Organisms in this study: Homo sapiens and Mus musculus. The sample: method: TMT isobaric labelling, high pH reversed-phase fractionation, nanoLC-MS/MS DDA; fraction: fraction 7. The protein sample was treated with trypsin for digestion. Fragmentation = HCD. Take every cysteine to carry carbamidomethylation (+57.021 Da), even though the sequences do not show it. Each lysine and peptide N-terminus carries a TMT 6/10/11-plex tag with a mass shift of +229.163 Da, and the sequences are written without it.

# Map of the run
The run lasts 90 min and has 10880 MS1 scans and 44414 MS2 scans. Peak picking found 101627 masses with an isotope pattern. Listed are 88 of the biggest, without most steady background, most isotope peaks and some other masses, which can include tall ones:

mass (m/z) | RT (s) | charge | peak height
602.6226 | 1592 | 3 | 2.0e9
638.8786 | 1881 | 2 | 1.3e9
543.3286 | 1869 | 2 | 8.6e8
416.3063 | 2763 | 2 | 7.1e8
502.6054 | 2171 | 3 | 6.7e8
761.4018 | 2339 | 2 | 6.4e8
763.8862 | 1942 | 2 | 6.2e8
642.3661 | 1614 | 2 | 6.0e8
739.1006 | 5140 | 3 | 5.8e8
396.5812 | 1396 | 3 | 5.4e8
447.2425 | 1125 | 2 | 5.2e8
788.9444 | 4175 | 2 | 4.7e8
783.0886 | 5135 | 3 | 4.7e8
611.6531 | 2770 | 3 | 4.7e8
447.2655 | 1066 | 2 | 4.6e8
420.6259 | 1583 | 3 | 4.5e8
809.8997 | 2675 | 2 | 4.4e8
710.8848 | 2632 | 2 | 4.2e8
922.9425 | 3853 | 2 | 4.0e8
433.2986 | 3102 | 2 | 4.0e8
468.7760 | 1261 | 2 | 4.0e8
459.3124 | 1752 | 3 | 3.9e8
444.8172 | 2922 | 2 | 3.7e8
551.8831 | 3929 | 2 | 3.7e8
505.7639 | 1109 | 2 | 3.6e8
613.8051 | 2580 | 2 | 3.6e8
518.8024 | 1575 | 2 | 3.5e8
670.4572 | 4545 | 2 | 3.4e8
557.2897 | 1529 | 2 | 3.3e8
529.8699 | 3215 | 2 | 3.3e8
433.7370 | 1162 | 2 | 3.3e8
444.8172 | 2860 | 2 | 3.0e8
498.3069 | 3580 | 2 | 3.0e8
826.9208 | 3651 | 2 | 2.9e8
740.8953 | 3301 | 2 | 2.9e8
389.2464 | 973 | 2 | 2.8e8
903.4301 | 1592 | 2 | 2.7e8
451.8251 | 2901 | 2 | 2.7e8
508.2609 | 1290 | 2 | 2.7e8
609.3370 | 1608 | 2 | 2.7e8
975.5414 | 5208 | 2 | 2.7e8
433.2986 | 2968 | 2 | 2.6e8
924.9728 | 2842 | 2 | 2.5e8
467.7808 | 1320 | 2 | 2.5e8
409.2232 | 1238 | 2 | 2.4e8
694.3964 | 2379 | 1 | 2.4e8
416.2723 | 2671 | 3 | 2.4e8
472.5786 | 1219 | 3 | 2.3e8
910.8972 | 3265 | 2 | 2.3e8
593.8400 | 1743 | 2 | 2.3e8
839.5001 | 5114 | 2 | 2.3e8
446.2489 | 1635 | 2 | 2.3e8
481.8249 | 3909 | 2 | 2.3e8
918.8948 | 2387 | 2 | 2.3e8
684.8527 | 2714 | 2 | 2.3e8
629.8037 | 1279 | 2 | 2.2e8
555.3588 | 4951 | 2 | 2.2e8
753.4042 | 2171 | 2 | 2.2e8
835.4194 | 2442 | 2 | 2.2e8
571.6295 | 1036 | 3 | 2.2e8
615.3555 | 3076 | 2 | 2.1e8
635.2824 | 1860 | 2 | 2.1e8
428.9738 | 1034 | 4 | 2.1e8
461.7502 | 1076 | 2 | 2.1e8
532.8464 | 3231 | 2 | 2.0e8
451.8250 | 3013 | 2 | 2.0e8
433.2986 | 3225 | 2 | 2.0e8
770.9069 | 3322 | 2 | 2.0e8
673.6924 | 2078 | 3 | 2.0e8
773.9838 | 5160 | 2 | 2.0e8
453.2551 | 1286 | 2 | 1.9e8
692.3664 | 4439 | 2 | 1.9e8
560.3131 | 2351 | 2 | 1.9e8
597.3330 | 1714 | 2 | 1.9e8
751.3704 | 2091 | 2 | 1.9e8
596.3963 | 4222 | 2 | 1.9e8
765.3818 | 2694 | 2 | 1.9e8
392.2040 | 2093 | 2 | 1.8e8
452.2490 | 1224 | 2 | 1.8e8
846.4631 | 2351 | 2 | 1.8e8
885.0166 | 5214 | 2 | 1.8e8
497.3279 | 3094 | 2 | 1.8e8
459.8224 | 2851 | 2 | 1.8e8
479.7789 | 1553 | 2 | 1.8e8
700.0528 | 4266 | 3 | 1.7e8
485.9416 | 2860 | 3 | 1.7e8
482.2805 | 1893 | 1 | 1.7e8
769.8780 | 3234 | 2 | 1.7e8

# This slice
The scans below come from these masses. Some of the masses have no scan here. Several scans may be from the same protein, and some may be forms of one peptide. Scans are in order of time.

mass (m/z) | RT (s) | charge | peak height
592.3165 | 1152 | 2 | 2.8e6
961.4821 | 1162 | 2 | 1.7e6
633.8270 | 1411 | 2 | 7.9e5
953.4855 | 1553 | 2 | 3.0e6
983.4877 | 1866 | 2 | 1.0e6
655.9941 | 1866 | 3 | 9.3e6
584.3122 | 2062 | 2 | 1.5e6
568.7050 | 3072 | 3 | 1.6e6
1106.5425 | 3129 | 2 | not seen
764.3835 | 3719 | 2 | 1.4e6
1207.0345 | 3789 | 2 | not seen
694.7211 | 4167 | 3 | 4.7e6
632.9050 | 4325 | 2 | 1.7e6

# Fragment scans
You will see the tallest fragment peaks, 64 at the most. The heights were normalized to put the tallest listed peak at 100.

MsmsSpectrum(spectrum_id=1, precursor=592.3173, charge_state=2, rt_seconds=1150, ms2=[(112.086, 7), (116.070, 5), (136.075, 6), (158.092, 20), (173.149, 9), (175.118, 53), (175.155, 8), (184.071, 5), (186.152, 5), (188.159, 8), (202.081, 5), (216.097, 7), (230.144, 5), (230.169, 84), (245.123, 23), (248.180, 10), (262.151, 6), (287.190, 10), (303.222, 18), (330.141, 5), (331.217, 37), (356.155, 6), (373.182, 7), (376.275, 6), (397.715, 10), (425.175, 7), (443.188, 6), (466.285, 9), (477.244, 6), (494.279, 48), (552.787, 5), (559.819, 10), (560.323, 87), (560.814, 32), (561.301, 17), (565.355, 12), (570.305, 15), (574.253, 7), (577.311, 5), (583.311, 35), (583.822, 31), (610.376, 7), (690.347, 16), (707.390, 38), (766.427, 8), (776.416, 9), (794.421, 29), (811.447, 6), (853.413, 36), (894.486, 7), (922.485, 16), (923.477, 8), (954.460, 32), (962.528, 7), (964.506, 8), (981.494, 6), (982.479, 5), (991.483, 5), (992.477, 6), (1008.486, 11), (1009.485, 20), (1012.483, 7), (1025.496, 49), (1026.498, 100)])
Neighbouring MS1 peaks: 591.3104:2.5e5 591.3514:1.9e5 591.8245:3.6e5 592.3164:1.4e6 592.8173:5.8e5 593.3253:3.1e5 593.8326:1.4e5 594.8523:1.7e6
Match: TYVNSQSR
Confidence in the match: 0.99
Protein: Protocadherin Fat 3 (Fat3, Q8BNA6)
Interpreted peaks: 230.17 (intact tag); 175.12 (y(1)); 494.28 (b(2)); 707.39 (b(4)); 331.22 (b(1)); 853.41 (y(7)); 583.31 (prec-18(2+)); 794.42 (b(5)); 245.12 (y(2)-17); 158.09 (y(1)-17); 303.22 (a(1)); 690.35 (y(6)); 922.49 (b(6)); 565.36 (a(3)); 466.29 (a(2)); 776.42 (b(5)-18); 766.43 (a(5)); 574.25 (y(5)-17); 894.49 (a(6)); 112.09 (immonium R-17); 373.18 (y(3)-17); 262.15 (y(2)); 136.08 (immonium Y); 477.24 (y(4)); 992.48 (b(7)-17); 330.14 (internal-NSQ)

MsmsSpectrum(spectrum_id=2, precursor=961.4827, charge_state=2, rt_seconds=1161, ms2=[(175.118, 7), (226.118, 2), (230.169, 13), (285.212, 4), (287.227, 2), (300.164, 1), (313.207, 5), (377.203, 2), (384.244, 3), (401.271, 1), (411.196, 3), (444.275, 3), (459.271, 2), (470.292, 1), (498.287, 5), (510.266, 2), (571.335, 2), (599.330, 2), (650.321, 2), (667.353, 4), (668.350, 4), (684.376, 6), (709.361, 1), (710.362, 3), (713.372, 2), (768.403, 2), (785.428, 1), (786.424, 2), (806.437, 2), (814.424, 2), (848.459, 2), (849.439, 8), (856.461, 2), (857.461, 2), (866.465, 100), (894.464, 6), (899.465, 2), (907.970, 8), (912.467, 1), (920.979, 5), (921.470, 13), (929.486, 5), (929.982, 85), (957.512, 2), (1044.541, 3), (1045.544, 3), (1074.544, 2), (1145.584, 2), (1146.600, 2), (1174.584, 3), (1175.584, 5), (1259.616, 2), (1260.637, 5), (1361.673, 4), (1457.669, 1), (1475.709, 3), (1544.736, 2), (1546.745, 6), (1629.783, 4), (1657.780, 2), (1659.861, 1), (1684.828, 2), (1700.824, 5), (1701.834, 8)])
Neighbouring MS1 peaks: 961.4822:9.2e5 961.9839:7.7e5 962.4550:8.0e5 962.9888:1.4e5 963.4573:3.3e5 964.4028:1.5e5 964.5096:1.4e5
Match: M[Oxidation]ANTNTSTATPQGQVR
Confidence in the match: 0.90
Protein: E1A-binding protein p400 (Ep400, Q8CHI8)
Interpreted peaks: 230.17 (intact tag); 175.12 (y(1)); 684.38 (y(6)); 929.49 (prec-64(2+)); 498.29 (b(3)-64); 667.35 (y(6)-17); 1174.58 (b(10)-64); 1045.54 (y(10) 13C); 1044.54 (y(10)); 384.24 (b(2)-64); 377.20 (b(1)); 713.37 (b(5)-64); 957.51 (y(9)); 1259.62 (y(12)); 814.42 (b(6)-64); 459.27 (y(4)); 1145.58 (y(11)); 856.46 (y(8)); 599.33 (b(4)-64); 768.40 (y(7)-17); 785.43 (y(7))

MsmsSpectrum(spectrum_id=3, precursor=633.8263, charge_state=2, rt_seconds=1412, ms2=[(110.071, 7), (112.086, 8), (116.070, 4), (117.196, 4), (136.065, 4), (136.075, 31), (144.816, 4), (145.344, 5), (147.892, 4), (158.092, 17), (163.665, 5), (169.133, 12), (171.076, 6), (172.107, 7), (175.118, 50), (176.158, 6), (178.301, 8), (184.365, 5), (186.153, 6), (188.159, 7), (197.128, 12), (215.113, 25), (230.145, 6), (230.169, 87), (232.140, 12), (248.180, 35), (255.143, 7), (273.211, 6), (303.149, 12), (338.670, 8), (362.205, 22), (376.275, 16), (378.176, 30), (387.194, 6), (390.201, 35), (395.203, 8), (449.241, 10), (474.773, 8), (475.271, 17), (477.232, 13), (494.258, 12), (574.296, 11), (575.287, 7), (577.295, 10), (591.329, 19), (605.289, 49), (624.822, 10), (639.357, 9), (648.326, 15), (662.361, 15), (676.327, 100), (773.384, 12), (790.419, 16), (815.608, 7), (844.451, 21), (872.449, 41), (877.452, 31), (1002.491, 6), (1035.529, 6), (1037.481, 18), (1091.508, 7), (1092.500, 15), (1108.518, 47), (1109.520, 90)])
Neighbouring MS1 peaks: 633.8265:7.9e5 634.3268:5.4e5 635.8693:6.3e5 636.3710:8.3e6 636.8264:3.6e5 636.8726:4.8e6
Match: CSQAPVYGR
Confidence in the match: 0.99
Protein: E1A-binding protein p400 (Ep400, Q8CHI8)
Interpreted peaks: 676.33 (b(4)); 230.17 (intact tag); 175.12 (y(1)); 605.29 (b(3)); 872.45 (b(6)); 390.20 (b(1)); 877.45 (y(8)); 136.08 (immonium Y); 378.18 (y(3)-17); 215.11 (y(2)-17); 362.21 (a(1)); 844.45 (a(6)); 591.33 (y(5)); 158.09 (y(1)-17); 790.42 (y(7)); 662.36 (y(6)); 477.23 (b(2)); 169.13 (internal-PV-28); 197.13 (internal-PV); 232.14 (y(2)); 773.38 (b(5)); 574.30 (y(5)-17); 577.30 (a(3)); 624.82 (prec-18(2+)); 449.24 (a(2)); 112.09 (immonium R-17); 395.20 (y(3))

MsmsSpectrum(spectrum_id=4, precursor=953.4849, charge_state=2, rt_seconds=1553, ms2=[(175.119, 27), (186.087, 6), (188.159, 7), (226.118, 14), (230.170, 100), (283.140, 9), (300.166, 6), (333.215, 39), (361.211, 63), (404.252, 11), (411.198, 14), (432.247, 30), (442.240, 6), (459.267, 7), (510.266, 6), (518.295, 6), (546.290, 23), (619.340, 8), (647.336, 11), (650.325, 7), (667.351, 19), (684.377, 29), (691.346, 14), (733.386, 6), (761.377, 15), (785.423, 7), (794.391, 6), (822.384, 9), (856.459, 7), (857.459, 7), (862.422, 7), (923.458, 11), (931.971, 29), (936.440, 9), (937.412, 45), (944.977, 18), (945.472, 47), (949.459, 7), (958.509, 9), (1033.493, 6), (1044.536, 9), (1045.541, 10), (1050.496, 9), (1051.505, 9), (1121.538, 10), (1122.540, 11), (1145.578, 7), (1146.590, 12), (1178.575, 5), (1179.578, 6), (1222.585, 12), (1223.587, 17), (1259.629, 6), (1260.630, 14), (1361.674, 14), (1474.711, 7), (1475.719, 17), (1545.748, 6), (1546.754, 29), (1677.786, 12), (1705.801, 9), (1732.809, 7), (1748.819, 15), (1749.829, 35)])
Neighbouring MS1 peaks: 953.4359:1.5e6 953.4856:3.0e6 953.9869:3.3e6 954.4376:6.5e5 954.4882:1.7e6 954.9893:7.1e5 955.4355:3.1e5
Compared with scan 2, this peptide measures about 16.00 Da lighter. Recurring here: that scan's y(1), y(4), y(6), y(7), y(8), y(10), y(11) and y(12). Shifted by that mass: scan 2's b(1) to 361.21.
Match: MANTNTSTATPQGQVR
Confidence in the match: 0.99
Protein: E1A-binding protein p400 (Ep400, Q8CHI8)
Interpreted peaks: 230.17 (intact tag); 361.21 (b(1)); 333.22 (a(1)); 432.25 (b(2)); 684.38 (y(6)); 175.12 (y(1)); 546.29 (b(3)); 667.35 (y(6)-17); 944.98 (prec-17(2+)); 1223.59 (b(10) 13C); 761.38 (b(5)); 411.20 (internal-PQGQ); 226.12 (internal-PQ); 1222.59 (b(10)); 1122.54 (b(9) 13C); 404.25 (a(2)); 647.34 (b(4)); 1045.54 (y(10) 13C); 1121.54 (b(9)); 1044.54 (y(10)); 1051.51 (b(8) 13C); 1050.50 (b(8)); 283.14 (internal-PQG); 619.34 (a(4)); 459.27 (y(4)); 785.42 (y(7)); 862.42 (b(6)); 1145.58 (y(11)); 857.46 (y(8) 13C); 856.46 (y(8)); 949.46 (b(7)); 1474.71 (y(14)); 186.09 (internal-AN); 442.24 (y(4)-17); 510.27 (internal-PQGQV); 1259.63 (y(12)); 1545.75 (y(15)); 1033.49 (b(8)-17); 518.30 (a(3)); 733.39 (a(5))

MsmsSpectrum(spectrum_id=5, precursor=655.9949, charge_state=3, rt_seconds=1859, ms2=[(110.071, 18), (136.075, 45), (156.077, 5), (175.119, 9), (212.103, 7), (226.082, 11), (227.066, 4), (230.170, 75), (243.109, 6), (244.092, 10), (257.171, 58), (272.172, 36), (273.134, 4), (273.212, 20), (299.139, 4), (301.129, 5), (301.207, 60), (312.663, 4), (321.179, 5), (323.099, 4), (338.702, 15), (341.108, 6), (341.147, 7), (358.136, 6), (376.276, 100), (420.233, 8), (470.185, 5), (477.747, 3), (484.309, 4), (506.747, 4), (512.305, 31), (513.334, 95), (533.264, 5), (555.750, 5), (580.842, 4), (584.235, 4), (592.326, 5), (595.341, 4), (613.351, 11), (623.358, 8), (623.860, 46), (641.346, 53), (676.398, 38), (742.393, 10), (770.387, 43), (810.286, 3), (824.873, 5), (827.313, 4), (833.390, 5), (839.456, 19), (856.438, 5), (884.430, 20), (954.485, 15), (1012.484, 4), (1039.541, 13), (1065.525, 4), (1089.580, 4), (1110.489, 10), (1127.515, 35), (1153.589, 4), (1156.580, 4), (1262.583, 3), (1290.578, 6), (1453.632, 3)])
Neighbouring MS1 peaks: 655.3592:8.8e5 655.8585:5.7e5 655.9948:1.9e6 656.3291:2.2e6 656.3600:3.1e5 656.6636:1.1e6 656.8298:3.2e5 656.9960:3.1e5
Match: APNEENQDYYHK
Confidence in the match: 0.99
Protein: E1A-binding protein p400 (Ep400, Q8CHI8)
Interpreted peaks: 376.28 (y(1)); 513.33 (y(2)); 230.17 (intact tag); 301.21 (b(1)); 257.17 (y(2)(2+)); 641.35 (b(4)); 136.08 (immonium Y); 770.39 (b(5)); 676.40 (y(3)); 1127.52 (b(8)); 512.31 (b(3)); 884.43 (b(6)); 273.21 (a(1)); 839.46 (y(4)); 110.07 (immonium H); 338.70 (y(3)(2+)); 954.49 (y(5)); 613.35 (a(4)); 226.08 (internal-NE-18); 1110.49 (b(8)-17); 244.09 (internal-NE); 742.39 (a(5)); 420.23 (y(4)(2+)); 212.10 (internal-PN); 341.15 (internal-PNE); 358.14 (internal-NQD); 243.11 (internal-NQ); 1290.58 (b(9)); 533.26 (y(6)-17(2+)); 856.44 (a(6)); 833.39 (y(11)(2+)); 824.87 (y(11)-17(2+)); 301.13 (internal-YH); 470.19 (internal-PNEE); 484.31 (a(3)); 1012.48 (b(7)); 1065.53 (y(6)-17); 273.13 (internal-YH-28); 584.24 (internal-PNEEN); 1262.58 (a(9)); 1453.63 (b(10)); 477.75 (y(5)(2+))

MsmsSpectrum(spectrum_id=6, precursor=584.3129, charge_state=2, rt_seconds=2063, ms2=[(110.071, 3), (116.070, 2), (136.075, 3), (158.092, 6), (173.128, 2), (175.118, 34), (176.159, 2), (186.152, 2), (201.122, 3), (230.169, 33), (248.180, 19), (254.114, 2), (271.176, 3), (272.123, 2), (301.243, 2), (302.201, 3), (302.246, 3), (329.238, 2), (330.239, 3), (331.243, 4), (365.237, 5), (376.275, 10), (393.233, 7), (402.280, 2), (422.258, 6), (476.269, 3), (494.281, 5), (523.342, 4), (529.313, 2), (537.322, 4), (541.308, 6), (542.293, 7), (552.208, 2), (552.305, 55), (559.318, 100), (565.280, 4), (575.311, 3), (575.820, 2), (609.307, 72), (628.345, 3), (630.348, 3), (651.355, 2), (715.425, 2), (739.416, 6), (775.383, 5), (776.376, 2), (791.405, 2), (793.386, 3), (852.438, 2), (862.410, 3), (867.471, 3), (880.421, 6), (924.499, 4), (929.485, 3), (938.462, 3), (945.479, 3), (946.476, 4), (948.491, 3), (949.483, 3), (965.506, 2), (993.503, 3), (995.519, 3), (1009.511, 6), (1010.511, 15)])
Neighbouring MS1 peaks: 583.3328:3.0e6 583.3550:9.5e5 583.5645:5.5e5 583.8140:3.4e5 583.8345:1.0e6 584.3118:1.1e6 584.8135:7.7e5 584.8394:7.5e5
Match: YTDPSSLR
Confidence in the match: 0.98
Protein: Zinc finger protein GLI1 (Gli1, P47806) (or a close relative)
Interpreted peaks: 559.32 (y(5)); 609.31 (b(3)); 175.12 (y(1)); 230.17 (intact tag); 393.23 (b(1)); 542.29 (y(5)-17); 541.31 (y(5)-18); 880.42 (b(6)); 158.09 (y(1)-17); 365.24 (a(1)); 494.28 (b(2)); 575.31 (prec-18(2+)); 993.50 (b(7)); 793.39 (b(5)); 476.27 (b(2)-18); 862.41 (b(6)-18); 271.18 (y(2)-17); 136.08 (immonium Y); 201.12 (internal-SL); 173.13 (internal-SL-28); 272.12 (internal-PSS); 254.11 (internal-PSS-18); 965.51 (a(7))

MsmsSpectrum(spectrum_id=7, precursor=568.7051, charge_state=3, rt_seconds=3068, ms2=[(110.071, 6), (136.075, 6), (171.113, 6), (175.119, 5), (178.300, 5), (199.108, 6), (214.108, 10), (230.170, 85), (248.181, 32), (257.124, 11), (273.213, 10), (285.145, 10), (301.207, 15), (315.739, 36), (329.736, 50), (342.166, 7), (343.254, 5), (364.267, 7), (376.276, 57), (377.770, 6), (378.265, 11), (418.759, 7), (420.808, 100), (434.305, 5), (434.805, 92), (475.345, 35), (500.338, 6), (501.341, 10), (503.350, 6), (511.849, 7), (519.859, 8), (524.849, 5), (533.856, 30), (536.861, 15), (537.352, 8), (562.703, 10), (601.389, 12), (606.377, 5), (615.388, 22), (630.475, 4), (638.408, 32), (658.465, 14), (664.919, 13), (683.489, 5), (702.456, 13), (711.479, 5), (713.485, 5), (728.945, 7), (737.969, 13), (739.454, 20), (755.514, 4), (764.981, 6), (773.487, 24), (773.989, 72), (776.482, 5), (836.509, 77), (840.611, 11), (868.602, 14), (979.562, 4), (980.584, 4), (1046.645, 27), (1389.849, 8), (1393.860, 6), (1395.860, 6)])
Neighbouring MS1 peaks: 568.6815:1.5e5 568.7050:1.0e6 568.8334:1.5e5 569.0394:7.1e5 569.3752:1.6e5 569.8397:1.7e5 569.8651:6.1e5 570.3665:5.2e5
Match: AKPLPTYVK
Confidence in the match: 0.99
Protein: E1A-binding protein p400 (Ep400, Q8CHI8)
Interpreted peaks: 434.81 (b(4)(2+)); 230.17 (intact tag); 836.51 (y(5)); 376.28 (y(1)); 329.74 (b(2)(2+)); 475.35 (y(2)); 638.41 (y(3)); 533.86 (b(6)(2+)); 1046.65 (y(7)); 615.39 (b(7)(2+)); 739.45 (y(4)); 301.21 (b(1)); 658.47 (b(2)); 868.60 (b(4)); 702.46 (y(8)(2+)); 664.92 (b(8)(2+)); 378.27 (b(3)(2+)); 840.61 (a(4)); 562.70 (prec-18(3+)); 273.21 (a(1)); 418.76 (y(5)(2+)); 199.11 (internal-PT); 136.08 (immonium Y); 171.11 (internal-PT-28); 606.38 (b(7)-18(2+)); 524.85 (b(6)-18(2+)); 755.51 (b(3)); 630.48 (a(2))

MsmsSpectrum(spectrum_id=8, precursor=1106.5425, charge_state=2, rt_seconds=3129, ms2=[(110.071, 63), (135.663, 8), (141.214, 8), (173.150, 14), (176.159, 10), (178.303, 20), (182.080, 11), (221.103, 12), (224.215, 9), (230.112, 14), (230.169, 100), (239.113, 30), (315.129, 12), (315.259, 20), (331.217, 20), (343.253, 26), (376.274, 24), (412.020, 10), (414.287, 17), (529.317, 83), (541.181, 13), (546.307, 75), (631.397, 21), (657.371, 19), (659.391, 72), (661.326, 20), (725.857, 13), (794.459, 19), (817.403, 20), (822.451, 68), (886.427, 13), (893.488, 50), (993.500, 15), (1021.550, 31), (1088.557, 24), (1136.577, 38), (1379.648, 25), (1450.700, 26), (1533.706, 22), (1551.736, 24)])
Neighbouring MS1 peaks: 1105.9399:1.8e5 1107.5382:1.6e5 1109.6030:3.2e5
Match: TSQIYAQDENATHTQLY
Confidence in the match: 0.99
Protein: E1A-binding protein p400 (Ep400, Q8CHI8)
Interpreted peaks: 230.17 (intact tag); 546.31 (b(3)); 659.39 (b(4)); 822.45 (b(5)); 110.07 (immonium H); 893.49 (b(6)); 1136.58 (b(8)); 1021.55 (b(7)); 239.11 (internal-TH); 1450.70 (b(11)); 1379.65 (b(10)); 1551.74 (b(12)); 631.40 (a(4)); 661.33 (y(5)); 331.22 (b(1)); 794.46 (a(5)); 230.11 (internal-TQ); 886.43 (b(14)-18(2+)); 221.10 (internal-TH-18); 315.13 (internal-AQD); 182.08 (y(1))

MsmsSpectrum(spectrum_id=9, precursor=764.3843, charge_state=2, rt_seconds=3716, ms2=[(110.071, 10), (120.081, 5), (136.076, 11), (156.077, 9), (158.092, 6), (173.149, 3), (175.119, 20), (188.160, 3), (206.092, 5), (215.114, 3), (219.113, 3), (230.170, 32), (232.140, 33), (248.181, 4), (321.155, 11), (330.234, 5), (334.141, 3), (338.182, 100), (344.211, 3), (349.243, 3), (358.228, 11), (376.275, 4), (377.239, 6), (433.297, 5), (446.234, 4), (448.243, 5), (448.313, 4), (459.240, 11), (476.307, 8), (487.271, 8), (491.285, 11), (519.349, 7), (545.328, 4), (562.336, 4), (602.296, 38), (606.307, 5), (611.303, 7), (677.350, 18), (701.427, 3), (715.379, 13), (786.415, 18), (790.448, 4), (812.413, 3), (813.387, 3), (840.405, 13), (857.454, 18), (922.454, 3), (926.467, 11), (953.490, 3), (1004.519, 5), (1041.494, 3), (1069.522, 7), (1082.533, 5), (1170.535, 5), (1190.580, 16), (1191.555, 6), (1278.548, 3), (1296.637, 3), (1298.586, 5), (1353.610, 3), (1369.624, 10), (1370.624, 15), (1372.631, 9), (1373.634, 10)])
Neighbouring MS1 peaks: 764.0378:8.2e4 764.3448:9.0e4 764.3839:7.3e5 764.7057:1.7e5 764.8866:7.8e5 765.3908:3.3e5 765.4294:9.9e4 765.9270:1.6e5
Match: NDFAYIEVDGR
Confidence in the match: 0.98
Protein: Cell migration-inducing and hyaluronan-binding protein (Cemip, Q8BI06)
Interpreted peaks: 232.14 (y(2)); 230.17 (intact tag); 175.12 (y(1)); 677.35 (b(4)); 840.41 (b(5)); 136.08 (immonium Y); 459.24 (b(2)); 1069.52 (y(9)); 158.09 (y(1)-17); 120.08 (immonium F); 606.31 (b(3)); 1082.53 (b(7)); 446.23 (y(4)); 215.11 (y(2)-17); 812.41 (a(5)); 334.14 (internal-DFA); 953.49 (b(6)); 344.21 (b(1)); 922.45 (y(8)); 1296.64 (b(9))
Likely interfering peptide: QEDIAAFADYR [z=2] - 338.18 (y(2)); 487.27 (b(2)); 602.30 (b(3)); 715.38 (b(4)); 786.42 (b(5)); 813.39 (y(7)); 857.45 (b(6)); 926.47 (y(8)); 1004.52 (b(7)); 1041.49 (y(9)); 1170.54 (y(10)); 1190.58 (b(9))

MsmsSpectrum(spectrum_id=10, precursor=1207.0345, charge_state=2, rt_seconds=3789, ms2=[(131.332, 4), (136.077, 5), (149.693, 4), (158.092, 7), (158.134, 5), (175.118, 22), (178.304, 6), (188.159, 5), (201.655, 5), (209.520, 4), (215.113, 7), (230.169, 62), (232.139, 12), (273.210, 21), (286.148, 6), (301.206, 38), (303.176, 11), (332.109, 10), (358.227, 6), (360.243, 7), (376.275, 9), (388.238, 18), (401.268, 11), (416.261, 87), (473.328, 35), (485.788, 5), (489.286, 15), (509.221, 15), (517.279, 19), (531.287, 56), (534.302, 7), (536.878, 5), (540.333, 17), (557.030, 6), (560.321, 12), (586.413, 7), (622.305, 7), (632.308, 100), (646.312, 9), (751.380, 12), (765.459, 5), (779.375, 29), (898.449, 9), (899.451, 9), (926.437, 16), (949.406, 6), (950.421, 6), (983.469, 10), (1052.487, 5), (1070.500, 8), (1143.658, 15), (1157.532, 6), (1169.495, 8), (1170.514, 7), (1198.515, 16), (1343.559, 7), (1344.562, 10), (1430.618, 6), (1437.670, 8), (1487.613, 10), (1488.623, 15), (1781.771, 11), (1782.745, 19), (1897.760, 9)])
Match: ASEDFFGSSSGYSSEDDLAGR
Confidence in the match: 0.99
Protein: Isoform 3 of SUN domain-containing protein 2 (Sun2, Q8BJS4-3)
Interpreted peaks: 632.31 (b(4)); 416.26 (y(4)); 230.17 (intact tag); 531.29 (y(5)); 301.21 (b(1)); 779.38 (b(5)); 175.12 (y(1)); 273.21 (a(1)); 517.28 (b(3)); 388.24 (b(2)); 1198.52 (prec-17(2+)); 926.44 (b(6)); 489.29 (a(3)); 1488.62 (y(15) 13C); 232.14 (y(2)); 751.38 (a(5)); 303.18 (y(3)); 1781.77 (y(17)); 1344.56 (y(13) 13C); 1487.61 (y(15)); 983.47 (b(7)); 332.11 (internal-SED); 899.45 (a(6) 13C); 898.45 (a(6)); 646.31 (y(6)); 1070.50 (b(8)); 1169.50 (y(11)); 1343.56 (y(13)); 360.24 (a(2)); 158.09 (y(1)-17); 215.11 (y(2)-17); 1430.62 (y(14)); 286.15 (y(3)-17); 1157.53 (b(9)); 949.41 (y(9)); 1052.49 (b(8)-18); 136.08 (immonium Y)

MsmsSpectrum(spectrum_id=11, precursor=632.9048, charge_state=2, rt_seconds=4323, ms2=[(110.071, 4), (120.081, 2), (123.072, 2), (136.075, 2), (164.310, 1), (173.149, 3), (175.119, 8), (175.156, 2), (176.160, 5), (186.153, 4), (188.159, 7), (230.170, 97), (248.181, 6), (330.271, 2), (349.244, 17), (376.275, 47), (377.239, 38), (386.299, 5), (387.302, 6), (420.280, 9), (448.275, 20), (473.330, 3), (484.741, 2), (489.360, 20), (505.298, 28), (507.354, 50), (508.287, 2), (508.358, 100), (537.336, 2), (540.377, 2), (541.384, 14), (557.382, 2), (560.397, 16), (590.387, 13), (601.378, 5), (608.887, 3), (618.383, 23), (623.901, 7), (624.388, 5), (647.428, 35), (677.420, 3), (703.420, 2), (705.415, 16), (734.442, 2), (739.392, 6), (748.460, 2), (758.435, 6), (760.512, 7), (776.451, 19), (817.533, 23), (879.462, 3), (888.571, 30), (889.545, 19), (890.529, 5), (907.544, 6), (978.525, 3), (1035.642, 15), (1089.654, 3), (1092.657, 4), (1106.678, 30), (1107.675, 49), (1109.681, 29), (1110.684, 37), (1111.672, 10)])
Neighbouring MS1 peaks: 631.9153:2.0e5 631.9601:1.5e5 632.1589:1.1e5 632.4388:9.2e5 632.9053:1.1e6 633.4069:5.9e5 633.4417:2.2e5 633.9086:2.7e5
Match: FAGISALK
Confidence in the match: 0.99
Protein: ATP-dependent (S)-NAD(P)H-hydrate dehydratase (Naxd, Q9CZ42)
Interpreted peaks: 230.17 (intact tag); 376.28 (y(1)); 377.24 (b(1)); 647.43 (y(4)); 888.57 (y(7)); 505.30 (b(3)); 817.53 (y(6)); 618.38 (b(4)); 489.36 (y(2)); 448.28 (b(2)); 776.45 (b(6)); 349.24 (a(1)); 560.40 (y(3)); 705.42 (b(5)); 590.39 (a(4)); 420.28 (a(2)); 760.51 (y(5)); 623.90 (prec-18(2+)); 758.44 (b(6)-18); 624.39 (prec-17(2+)); 677.42 (a(5)); 120.08 (immonium F); 748.46 (a(6))

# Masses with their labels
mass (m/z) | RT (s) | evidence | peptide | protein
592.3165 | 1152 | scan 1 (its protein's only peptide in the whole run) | TYVNSQSR | Fat3 (rests on one peptide)
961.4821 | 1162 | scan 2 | M[Oxidation]ANTNTSTATPQGQVR | Ep400
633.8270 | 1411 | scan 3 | CSQAPVYGR | Ep400
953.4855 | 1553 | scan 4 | MANTNTSTATPQGQVR | Ep400
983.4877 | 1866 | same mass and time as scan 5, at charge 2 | APNEENQDYYHK | Ep400
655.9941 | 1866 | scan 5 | APNEENQDYYHK | Ep400
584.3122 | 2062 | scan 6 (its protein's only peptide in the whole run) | YTDPSSLR | Gli1 (or a close relative) (rests on one peptide)
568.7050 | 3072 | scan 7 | AKPLPTYVK | Ep400
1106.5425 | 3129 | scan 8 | TSQIYAQDENATHTQLY | Ep400
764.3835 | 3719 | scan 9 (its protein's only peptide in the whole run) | NDFAYIEVDGR | Cemip (rests on one peptide)
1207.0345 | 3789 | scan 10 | ASEDFFGSSSGYSSEDDLAGR | Sun2
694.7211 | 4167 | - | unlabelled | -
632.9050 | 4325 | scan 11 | FAGISALK | Naxd

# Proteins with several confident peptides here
- Scans 2, 3, 4, 5, 7 and 8: 5 peptides of E1A-binding protein p400 (Ep400, Q8CHI8). These scans cover residues 1279-1290, 1487-1502, 1679-1687, 2264-2272 and 2361-2377 of its 3072 residues.